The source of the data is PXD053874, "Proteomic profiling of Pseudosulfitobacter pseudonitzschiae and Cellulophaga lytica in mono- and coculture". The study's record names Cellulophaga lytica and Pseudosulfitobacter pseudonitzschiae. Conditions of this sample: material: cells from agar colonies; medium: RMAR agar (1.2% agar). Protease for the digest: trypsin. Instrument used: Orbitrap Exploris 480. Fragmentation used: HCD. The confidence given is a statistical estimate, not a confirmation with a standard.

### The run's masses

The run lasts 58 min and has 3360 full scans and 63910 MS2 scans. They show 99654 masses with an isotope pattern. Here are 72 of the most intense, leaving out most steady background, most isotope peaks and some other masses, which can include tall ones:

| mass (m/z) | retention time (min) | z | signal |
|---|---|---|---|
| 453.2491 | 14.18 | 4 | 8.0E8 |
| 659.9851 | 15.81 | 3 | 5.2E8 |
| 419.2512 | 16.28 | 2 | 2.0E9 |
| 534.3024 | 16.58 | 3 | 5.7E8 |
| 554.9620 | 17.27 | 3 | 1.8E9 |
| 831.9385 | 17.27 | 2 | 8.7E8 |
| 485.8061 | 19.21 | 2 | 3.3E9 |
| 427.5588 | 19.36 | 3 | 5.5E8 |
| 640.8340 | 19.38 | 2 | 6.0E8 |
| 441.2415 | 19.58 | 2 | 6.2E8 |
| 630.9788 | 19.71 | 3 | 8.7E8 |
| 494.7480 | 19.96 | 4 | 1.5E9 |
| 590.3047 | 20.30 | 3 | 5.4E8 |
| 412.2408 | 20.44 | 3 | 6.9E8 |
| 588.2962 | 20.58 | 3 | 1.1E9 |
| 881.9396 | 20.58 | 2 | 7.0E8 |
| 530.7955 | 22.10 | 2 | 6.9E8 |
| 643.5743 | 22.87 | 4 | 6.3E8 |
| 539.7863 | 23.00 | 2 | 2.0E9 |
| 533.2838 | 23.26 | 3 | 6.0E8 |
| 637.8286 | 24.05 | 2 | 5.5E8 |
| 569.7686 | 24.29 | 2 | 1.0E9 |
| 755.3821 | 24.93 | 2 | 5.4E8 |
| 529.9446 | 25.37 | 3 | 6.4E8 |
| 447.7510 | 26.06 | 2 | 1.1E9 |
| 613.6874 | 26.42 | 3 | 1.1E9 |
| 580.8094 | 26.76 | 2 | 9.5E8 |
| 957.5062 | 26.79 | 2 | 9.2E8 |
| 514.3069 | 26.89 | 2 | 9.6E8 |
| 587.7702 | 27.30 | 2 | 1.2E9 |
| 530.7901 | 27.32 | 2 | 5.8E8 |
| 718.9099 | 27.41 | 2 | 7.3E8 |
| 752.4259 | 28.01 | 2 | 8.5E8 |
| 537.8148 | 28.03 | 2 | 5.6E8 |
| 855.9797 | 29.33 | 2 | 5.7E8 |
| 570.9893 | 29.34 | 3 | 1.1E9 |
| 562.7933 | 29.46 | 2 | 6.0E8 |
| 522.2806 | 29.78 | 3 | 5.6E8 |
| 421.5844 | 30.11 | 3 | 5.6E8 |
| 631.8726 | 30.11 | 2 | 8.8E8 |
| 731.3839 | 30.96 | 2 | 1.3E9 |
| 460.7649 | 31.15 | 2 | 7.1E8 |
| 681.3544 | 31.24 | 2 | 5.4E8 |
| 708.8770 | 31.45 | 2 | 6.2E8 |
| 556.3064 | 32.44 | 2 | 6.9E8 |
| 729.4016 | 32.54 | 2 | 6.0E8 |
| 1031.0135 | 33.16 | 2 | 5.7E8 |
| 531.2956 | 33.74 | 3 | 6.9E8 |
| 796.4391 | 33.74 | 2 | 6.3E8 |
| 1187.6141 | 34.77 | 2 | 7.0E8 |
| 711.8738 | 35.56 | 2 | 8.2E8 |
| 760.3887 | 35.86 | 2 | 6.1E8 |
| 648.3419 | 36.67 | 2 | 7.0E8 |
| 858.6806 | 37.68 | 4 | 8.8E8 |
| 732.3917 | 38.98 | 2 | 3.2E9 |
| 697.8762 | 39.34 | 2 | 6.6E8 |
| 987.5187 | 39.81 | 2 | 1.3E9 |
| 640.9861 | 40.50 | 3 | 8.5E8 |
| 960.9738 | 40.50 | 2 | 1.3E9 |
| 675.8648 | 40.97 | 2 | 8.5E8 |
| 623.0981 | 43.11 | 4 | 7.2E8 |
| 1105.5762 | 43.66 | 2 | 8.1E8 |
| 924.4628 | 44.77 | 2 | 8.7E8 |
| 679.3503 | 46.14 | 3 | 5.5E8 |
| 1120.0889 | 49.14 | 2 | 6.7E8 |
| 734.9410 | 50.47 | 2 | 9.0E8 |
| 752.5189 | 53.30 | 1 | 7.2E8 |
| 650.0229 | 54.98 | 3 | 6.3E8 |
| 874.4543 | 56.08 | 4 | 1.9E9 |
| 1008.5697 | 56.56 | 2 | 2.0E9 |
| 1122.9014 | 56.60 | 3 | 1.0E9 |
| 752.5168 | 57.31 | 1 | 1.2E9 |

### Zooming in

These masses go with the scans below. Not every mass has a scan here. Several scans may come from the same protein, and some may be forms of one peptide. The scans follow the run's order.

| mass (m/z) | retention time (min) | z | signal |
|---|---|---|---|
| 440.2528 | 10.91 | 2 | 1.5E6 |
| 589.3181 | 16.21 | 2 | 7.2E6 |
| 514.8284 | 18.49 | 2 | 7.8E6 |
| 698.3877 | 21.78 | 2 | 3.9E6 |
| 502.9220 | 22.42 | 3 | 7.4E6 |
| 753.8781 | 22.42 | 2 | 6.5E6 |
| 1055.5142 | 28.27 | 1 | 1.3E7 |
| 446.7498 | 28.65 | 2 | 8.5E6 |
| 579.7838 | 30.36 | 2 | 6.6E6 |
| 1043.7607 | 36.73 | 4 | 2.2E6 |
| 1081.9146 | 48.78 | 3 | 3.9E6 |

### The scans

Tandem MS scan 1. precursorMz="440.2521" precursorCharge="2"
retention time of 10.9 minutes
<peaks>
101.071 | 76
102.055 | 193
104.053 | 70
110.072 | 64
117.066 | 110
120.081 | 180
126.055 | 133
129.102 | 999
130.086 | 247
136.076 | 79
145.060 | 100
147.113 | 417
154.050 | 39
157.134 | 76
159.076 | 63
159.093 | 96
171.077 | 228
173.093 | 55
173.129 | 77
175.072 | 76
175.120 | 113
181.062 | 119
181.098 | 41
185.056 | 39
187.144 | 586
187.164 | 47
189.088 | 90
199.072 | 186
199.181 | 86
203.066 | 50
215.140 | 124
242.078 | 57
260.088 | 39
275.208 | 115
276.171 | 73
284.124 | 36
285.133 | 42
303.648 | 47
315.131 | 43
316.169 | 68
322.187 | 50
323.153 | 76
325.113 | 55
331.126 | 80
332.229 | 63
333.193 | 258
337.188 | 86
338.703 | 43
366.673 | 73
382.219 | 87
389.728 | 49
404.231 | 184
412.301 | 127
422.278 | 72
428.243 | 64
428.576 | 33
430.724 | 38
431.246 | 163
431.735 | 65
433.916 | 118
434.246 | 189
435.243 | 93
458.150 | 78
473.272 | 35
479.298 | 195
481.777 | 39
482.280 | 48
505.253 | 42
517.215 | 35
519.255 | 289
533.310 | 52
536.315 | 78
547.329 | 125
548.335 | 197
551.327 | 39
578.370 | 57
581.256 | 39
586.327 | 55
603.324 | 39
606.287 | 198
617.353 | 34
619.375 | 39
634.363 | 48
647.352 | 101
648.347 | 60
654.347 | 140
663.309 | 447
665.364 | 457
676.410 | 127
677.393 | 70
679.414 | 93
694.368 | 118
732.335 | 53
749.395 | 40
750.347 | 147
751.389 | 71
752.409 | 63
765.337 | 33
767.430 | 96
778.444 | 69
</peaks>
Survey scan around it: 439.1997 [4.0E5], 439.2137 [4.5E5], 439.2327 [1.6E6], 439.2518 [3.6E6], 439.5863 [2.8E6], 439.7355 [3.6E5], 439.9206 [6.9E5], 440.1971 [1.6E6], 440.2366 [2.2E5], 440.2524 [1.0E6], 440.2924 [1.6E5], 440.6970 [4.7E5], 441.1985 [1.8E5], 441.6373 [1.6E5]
Annotation:
ion	m/z
y1	147.11
y2	275.21
y3	422.28
y4	536.32
y5	665.36
y6	778.44
y6 2+	389.73
b2	215.14
y1-H2O	129.10
y1-NH3	130.09
y5-H2O	647.35
a2	187.14
p-H2O 2+	431.25
p-NH3 2+	431.74
imm. E	102.06
imm. F	120.08
Sequence: TLENFKK (probable)
Source protein: DinB-like domain-containing protein (Celly_2534, F0RIK7)
Likely interfering peptide: ESGSDAWK, charge 2, m/z 440.20; its peaks: y2 333.19, y3 404.23, y4 519.26, y5 606.29, y6 663.31, y7 750.35

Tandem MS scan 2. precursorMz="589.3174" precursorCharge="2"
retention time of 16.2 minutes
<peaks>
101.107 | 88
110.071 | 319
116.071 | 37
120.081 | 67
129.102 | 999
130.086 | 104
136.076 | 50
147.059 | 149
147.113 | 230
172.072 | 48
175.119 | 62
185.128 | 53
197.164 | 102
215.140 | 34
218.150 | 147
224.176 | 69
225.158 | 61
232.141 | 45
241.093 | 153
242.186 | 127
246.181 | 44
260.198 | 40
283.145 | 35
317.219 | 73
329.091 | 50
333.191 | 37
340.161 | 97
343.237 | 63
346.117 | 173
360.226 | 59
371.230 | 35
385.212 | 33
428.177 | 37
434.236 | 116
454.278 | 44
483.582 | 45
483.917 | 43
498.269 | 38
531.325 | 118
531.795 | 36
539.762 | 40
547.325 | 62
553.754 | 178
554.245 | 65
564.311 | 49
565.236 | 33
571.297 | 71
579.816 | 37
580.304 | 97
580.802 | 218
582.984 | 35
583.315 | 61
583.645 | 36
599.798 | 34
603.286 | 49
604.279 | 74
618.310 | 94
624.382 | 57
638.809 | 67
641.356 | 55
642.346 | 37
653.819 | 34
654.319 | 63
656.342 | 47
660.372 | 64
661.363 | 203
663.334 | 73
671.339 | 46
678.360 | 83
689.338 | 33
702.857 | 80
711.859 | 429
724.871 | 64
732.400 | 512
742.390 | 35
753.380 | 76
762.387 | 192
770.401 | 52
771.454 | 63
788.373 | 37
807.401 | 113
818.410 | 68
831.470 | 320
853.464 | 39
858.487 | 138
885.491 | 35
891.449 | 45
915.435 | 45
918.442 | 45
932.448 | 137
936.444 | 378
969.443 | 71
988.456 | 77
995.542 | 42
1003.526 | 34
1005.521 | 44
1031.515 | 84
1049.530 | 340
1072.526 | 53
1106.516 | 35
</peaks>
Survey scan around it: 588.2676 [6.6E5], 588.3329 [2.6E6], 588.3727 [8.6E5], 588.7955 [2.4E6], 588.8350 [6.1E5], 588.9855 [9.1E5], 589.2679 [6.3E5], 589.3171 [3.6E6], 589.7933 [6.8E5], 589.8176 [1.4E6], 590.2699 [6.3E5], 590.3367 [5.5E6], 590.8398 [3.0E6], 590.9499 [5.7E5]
Annotation:
ion	m/z
y1	147.11
y2	246.18
y3	360.23
y5	564.31
y6	678.36
y7	807.40
y8	936.44
y9	1049.53
b2	242.19
b3	371.23
b6	671.34
b7	818.41
b8	932.45
b9	1031.52
y1-H2O	129.10
y1-NH3	130.09
y8-H2O	918.44
b2-H2O	224.18
b2-NH3	225.16
b6-NH3	654.32
b8-NH3	915.44
a1	101.11
a3	343.24
a9	1003.53
p-H2O 2+	580.30
p-NH3 2+	580.80
imm. F	120.08
Sequence: KLEENGFNVK (secure)
Source protein: 8-amino-7-oxononanoate synthase (Celly_1039, F0RER3)
Likely interfering peptide: KLTPGGSEHSFGIHVAK, charge 3, m/z 588.99; its peaks: y2 218.15, y3 317.22, y4 454.28, y6 624.38, b8 770.40, y7 771.45, y8 858.49, y9 995.54

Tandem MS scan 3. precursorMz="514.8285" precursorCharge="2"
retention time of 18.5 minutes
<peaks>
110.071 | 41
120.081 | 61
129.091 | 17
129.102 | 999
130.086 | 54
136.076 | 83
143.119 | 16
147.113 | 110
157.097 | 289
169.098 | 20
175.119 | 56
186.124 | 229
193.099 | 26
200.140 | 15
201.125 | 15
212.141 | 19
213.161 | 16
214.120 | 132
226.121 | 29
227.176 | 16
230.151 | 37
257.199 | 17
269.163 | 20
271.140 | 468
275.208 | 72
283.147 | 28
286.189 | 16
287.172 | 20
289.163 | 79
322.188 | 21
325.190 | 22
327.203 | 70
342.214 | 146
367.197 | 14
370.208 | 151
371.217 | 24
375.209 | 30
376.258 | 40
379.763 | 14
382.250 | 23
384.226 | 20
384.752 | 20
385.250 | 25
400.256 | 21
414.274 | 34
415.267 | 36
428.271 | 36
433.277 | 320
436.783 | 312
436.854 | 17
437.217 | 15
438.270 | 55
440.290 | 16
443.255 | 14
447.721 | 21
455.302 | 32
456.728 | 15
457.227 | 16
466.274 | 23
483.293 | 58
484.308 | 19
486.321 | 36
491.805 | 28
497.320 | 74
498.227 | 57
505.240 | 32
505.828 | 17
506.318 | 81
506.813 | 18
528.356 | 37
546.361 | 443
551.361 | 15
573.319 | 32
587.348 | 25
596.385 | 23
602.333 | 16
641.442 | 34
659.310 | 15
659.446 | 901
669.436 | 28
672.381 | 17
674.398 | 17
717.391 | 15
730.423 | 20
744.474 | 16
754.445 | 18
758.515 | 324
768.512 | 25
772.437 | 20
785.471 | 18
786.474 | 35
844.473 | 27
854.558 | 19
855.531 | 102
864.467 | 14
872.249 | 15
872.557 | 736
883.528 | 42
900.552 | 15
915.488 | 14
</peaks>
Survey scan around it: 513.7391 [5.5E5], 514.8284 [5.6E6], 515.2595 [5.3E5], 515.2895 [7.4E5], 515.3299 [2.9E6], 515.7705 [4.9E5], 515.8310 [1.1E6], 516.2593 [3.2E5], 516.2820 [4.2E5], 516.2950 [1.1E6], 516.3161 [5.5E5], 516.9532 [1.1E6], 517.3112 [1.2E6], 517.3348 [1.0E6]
Annotation:
ion	m/z
y1	147.11
y2	275.21
y3	376.26
y4	433.28
y5	546.36
y6	659.45
y7	758.52
y7 2+	379.76
y8	872.56
y8 2+	436.78
y9 2+	486.32
b2	157.10
b3	271.14
b4	370.21
b5	483.29
b8	754.45
y1-NH3	130.09
y2-H2O	257.20
y4-H2O	415.27
y5-H2O	528.36
y8-NH3	855.53
y8-NH3 2+	428.27
a2	129.10
a4	342.21
p-NH3 2+	506.32
int VN-CO	186.12
int TK-H2O	212.14
int VL	213.16
int VN	214.12
int LL	227.18
int TK	230.15
int GTK-H2O	269.16
int GTK	287.17
int NVL	327.20
int LGTK	400.26
int NVLL	440.29
Sequence: GVNVLLGTKK (secure)
Source protein: DinB-like domain-containing protein (Celly_2534, F0RIK7)

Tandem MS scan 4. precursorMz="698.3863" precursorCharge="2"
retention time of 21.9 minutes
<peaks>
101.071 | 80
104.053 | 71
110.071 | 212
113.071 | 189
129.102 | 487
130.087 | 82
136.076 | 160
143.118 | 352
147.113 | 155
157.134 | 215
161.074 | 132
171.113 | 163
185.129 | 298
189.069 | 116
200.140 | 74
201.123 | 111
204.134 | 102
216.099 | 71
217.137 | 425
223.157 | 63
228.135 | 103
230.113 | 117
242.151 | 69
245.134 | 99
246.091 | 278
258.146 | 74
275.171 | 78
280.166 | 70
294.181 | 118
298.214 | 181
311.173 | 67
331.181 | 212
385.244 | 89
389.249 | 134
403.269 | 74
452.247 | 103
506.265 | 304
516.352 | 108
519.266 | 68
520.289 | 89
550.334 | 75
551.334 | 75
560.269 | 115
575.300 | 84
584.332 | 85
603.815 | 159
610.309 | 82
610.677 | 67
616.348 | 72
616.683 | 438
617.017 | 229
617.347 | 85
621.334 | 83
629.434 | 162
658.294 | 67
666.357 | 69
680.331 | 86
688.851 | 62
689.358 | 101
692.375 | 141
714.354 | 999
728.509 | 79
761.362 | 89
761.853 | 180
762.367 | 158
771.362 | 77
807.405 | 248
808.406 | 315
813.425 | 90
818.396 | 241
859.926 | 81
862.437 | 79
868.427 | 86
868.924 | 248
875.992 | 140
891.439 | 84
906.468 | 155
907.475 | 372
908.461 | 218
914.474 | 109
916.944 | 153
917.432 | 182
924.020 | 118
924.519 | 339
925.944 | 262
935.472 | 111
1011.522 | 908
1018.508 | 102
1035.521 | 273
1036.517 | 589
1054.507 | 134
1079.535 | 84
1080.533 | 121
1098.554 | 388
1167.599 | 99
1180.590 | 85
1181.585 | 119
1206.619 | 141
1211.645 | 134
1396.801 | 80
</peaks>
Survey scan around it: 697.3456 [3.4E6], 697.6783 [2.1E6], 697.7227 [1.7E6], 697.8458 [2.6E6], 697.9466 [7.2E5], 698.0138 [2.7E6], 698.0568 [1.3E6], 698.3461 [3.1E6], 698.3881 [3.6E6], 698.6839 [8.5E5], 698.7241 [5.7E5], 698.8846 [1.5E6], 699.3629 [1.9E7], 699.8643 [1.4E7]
Annotation:
ion	m/z
y6	714.35
y7	813.43
y8	914.47
y9	1011.52
y9 2+	506.27
y10	1098.55
y11	1211.65
b2	185.13
b3	298.21
b4	385.24
y10-H2O	1080.53
a2	157.13
imm. Q	101.07
Sequence: AILSPTVPQGQER (secure)
Source protein: 8-amino-7-oxononanoate synthase (Celly_1039, F0RER3)
Likely interfering peptide: MLPPKEPPTDEQVILKQK, charge 3, m/z 697.72; its peaks: y1 147.11, b2 245.13, y2 275.17, y3 403.27, y4 516.35, y5 629.43, y6 728.51

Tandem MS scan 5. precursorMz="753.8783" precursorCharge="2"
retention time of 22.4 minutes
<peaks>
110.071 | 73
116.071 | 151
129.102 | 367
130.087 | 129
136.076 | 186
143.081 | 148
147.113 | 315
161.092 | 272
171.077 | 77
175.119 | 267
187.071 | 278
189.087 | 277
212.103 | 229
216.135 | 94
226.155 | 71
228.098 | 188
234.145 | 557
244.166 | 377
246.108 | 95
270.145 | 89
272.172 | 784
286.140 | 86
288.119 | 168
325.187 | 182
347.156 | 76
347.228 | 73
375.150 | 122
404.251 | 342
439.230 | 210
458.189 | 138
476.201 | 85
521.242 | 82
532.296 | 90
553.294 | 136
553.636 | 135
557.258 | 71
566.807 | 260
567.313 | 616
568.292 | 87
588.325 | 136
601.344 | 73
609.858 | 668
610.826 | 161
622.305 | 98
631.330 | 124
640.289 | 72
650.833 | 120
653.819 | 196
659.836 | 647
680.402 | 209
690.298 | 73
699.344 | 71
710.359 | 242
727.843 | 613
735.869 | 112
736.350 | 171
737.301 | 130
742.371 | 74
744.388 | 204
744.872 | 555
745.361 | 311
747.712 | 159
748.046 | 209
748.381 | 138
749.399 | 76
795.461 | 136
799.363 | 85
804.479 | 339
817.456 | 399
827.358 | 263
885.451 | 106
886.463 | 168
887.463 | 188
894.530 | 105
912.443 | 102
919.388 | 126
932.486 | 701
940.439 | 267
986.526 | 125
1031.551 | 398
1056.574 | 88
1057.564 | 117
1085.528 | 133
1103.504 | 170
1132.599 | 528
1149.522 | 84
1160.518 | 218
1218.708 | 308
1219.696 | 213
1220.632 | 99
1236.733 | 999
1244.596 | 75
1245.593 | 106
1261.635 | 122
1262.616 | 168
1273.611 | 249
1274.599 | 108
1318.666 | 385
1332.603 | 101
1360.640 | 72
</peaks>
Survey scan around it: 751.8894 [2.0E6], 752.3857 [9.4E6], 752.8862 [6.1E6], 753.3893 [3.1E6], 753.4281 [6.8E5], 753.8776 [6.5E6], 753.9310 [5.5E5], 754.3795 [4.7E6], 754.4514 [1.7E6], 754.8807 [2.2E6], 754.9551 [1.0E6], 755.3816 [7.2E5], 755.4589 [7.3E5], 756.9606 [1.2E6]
Annotation:
ion	m/z
y1	147.11
y2	234.15
y3	347.23
y4	404.25
y5	567.31
y6	680.40
y7	817.46
y8	932.49
y9	1031.55
y10	1132.60
y10 2+	566.81
y11	1261.64
y11 2+	631.33
y12	1318.67
y12 2+	659.84
y13 2+	710.36
b2	189.09
b3	246.11
b4	375.15
b5	476.20
b7	690.30
b8	827.36
b9	940.44
b10	1103.50
b11	1160.52
b12	1273.61
b13	1360.64
y1-H2O	129.10
y1-NH3	130.09
y2-H2O	216.14
y12-H2O 2+	650.83
b2-H2O	171.08
b3-H2O	228.10
b5-H2O	458.19
b6-H2O	557.26
a2	161.09
a4	347.16
a8	799.36
a9	912.44
p-H2O 2+	744.87
p-NH3 2+	745.36
int GE	187.07
int TGE	288.12
imm. H	110.07
imm. Y	136.08
Sequence: STGETVDHIYGLSK (secure)
Source protein: DinB-like domain-containing protein (Celly_2534, F0RIK7)

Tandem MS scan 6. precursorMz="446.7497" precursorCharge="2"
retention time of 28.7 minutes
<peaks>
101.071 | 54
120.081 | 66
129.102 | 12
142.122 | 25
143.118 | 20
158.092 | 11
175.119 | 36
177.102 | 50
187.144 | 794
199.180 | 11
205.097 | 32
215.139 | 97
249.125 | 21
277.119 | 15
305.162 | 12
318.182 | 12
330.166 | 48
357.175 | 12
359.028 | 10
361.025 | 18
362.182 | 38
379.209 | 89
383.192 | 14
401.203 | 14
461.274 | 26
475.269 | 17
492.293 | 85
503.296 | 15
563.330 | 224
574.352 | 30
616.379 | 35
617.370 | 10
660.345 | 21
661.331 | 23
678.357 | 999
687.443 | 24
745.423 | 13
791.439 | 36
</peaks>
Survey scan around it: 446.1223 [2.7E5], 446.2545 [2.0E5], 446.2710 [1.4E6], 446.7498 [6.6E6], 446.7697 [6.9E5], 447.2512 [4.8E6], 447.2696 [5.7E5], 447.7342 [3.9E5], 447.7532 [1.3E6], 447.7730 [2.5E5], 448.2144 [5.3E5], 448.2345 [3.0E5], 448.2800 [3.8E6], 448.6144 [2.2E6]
Annotation:
ion	m/z
y1	175.12
y3	379.21
y4	492.29
y5	563.33
y6	678.36
y7	791.44
b2	215.14
b3	330.17
b4	401.20
y1-NH3	158.09
y2-NH3	305.16
y3-NH3	362.18
y4-NH3	475.27
y6-H2O	660.35
y6-NH3	661.33
b4-H2O	383.19
a2	187.14
int DALG	357.18
imm. F	120.08
Sequence: TIDALGFR (secure)
Source protein: DinB-like domain-containing protein (Celly_2534, F0RIK7)
Likely interfering peptide: GFLISVQK, charge 2, m/z 446.27; its peaks: b2 205.10, b3 318.18, y4 461.27, y5 574.35, b6 617.37, y6 687.44, b7 745.42

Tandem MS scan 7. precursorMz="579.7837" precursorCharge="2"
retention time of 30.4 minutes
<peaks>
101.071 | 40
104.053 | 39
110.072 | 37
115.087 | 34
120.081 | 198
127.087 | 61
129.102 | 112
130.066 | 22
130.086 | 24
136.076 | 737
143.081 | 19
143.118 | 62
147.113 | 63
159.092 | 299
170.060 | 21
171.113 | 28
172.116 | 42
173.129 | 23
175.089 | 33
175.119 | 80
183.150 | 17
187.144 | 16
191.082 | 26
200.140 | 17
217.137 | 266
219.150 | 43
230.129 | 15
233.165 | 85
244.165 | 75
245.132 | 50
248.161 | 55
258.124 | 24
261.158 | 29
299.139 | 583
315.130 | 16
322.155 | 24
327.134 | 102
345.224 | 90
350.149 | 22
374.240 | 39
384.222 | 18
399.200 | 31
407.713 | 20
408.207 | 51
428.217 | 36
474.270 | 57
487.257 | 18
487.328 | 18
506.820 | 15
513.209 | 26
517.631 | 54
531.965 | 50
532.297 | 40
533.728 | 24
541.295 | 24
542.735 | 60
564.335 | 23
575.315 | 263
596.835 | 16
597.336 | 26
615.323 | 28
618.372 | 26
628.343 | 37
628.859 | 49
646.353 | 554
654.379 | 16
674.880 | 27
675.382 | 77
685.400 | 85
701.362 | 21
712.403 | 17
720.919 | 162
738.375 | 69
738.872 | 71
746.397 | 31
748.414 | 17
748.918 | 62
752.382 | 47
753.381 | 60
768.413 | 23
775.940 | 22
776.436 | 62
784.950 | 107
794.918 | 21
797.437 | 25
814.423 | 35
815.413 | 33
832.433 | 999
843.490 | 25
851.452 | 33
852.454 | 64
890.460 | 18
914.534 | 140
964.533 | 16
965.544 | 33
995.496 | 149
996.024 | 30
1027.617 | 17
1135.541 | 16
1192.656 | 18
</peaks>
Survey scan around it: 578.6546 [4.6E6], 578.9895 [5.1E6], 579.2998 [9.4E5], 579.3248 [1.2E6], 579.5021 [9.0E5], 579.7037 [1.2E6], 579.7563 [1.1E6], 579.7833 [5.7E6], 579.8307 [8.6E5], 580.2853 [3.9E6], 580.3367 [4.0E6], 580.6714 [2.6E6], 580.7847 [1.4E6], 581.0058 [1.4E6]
Annotation:
ion	m/z
y1	175.12
y3	345.22
y4	474.27
y5	575.32
y6	646.35
y7	832.43
y8	995.50
b2	327.13
b3	513.21
y6-H2O	628.34
y7-H2O	814.42
y7-NH3	815.41
y7-H2O 2+	407.71
y7-NH3 2+	408.21
a2	299.14
int GL-CO	143.12
int GL	171.11
int WA-CO	230.13
int WA	258.12
int YW-CO	322.16
int YW	350.15
imm. Y	136.08
imm. W	159.09
Sequence: YYWATEGLR (secure)
Source protein: DinB-like domain-containing protein (Celly_2534, F0RIK7)
Likely interfering peptide: AAPFGVNLIVHQTNPR, charge 3, m/z 578.65; its peaks: b2 143.08, y5 615.32, y6 752.38, y7 851.45, y8 964.53

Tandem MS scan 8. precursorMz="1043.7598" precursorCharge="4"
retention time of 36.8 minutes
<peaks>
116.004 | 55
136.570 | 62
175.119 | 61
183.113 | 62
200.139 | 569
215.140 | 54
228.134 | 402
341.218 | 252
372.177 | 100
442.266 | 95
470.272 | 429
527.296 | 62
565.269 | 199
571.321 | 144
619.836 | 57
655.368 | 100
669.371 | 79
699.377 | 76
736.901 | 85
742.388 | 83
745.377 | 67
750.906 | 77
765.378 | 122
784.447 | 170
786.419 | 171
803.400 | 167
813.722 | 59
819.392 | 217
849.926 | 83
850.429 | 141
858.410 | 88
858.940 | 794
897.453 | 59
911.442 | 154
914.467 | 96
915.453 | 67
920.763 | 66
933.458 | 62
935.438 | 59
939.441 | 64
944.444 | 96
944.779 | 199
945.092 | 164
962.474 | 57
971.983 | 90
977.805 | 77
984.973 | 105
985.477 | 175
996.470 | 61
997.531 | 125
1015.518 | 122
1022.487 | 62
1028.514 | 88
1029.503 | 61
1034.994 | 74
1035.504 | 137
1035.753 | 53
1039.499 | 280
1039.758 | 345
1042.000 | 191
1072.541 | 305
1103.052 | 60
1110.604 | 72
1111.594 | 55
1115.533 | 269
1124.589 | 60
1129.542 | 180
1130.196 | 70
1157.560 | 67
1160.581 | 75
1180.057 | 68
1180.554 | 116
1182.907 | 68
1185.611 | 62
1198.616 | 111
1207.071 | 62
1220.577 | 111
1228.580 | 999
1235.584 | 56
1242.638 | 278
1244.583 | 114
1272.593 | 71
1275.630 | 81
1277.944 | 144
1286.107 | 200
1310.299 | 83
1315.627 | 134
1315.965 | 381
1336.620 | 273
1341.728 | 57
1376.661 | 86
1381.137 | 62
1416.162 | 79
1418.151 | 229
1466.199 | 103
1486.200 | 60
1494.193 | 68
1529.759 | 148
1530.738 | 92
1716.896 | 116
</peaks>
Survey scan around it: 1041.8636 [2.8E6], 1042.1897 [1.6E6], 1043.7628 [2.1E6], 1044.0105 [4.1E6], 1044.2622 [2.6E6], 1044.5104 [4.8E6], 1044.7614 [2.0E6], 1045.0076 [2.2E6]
Annotation: nothing assigned
Sequence: none found

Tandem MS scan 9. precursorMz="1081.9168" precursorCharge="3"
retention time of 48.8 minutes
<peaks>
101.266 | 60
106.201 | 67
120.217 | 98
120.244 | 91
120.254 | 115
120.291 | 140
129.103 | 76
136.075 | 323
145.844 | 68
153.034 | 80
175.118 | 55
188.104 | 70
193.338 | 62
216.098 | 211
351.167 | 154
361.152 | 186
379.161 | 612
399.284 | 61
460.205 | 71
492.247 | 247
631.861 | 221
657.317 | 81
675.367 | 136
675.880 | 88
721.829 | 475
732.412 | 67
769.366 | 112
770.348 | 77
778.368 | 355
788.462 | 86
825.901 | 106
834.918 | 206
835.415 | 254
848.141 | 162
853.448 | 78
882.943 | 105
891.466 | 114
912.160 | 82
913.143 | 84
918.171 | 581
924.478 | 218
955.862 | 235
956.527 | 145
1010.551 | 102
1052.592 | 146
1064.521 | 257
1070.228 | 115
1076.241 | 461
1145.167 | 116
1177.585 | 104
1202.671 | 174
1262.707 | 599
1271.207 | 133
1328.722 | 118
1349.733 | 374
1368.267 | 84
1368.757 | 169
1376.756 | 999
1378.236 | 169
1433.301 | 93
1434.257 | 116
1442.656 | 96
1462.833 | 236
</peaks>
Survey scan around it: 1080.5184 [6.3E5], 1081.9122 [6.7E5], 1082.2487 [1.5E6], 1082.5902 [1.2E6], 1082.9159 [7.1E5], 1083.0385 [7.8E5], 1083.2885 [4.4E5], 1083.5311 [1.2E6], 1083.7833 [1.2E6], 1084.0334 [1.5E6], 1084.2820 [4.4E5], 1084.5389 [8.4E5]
Annotation: nothing assigned
Sequence: no peptide assigned

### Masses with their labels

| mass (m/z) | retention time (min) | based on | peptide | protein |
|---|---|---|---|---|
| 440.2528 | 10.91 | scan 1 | TLENFKK | DinB-like domain-containing protein (F0RIK7) |
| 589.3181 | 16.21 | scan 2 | KLEENGFNVK | 8-amino-7-oxononanoate synthase (F0RER3) |
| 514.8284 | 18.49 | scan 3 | GVNVLLGTKK | DinB-like domain-containing protein (F0RIK7) |
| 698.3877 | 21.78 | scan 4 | AILSPTVPQGQER | 8-amino-7-oxononanoate synthase (F0RER3) |
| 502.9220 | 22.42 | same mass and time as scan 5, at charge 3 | STGETVDHIYGLSK | DinB-like domain-containing protein (F0RIK7) |
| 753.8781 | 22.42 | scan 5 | STGETVDHIYGLSK | DinB-like domain-containing protein (F0RIK7) |
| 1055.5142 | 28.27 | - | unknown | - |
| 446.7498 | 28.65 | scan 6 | TIDALGFR | DinB-like domain-containing protein (F0RIK7) |
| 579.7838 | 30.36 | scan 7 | YYWATEGLR | DinB-like domain-containing protein (F0RIK7) |
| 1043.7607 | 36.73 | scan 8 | unknown | - |
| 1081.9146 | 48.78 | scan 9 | unknown | - |

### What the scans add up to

- Scans 1, 3, 5, 6 and 7: 5 peptides of DinB-like domain-containing protein (Celly_2534, F0RIK7). These scans cover residues 49-65, 79-92, 119-125 and 183-192 of its 192 residues.
- Scans 2 and 4: 2 peptides of 8-amino-7-oxononanoate synthase (Celly_1039, F0RER3). These scans cover residues 337-359 of its 386 residues.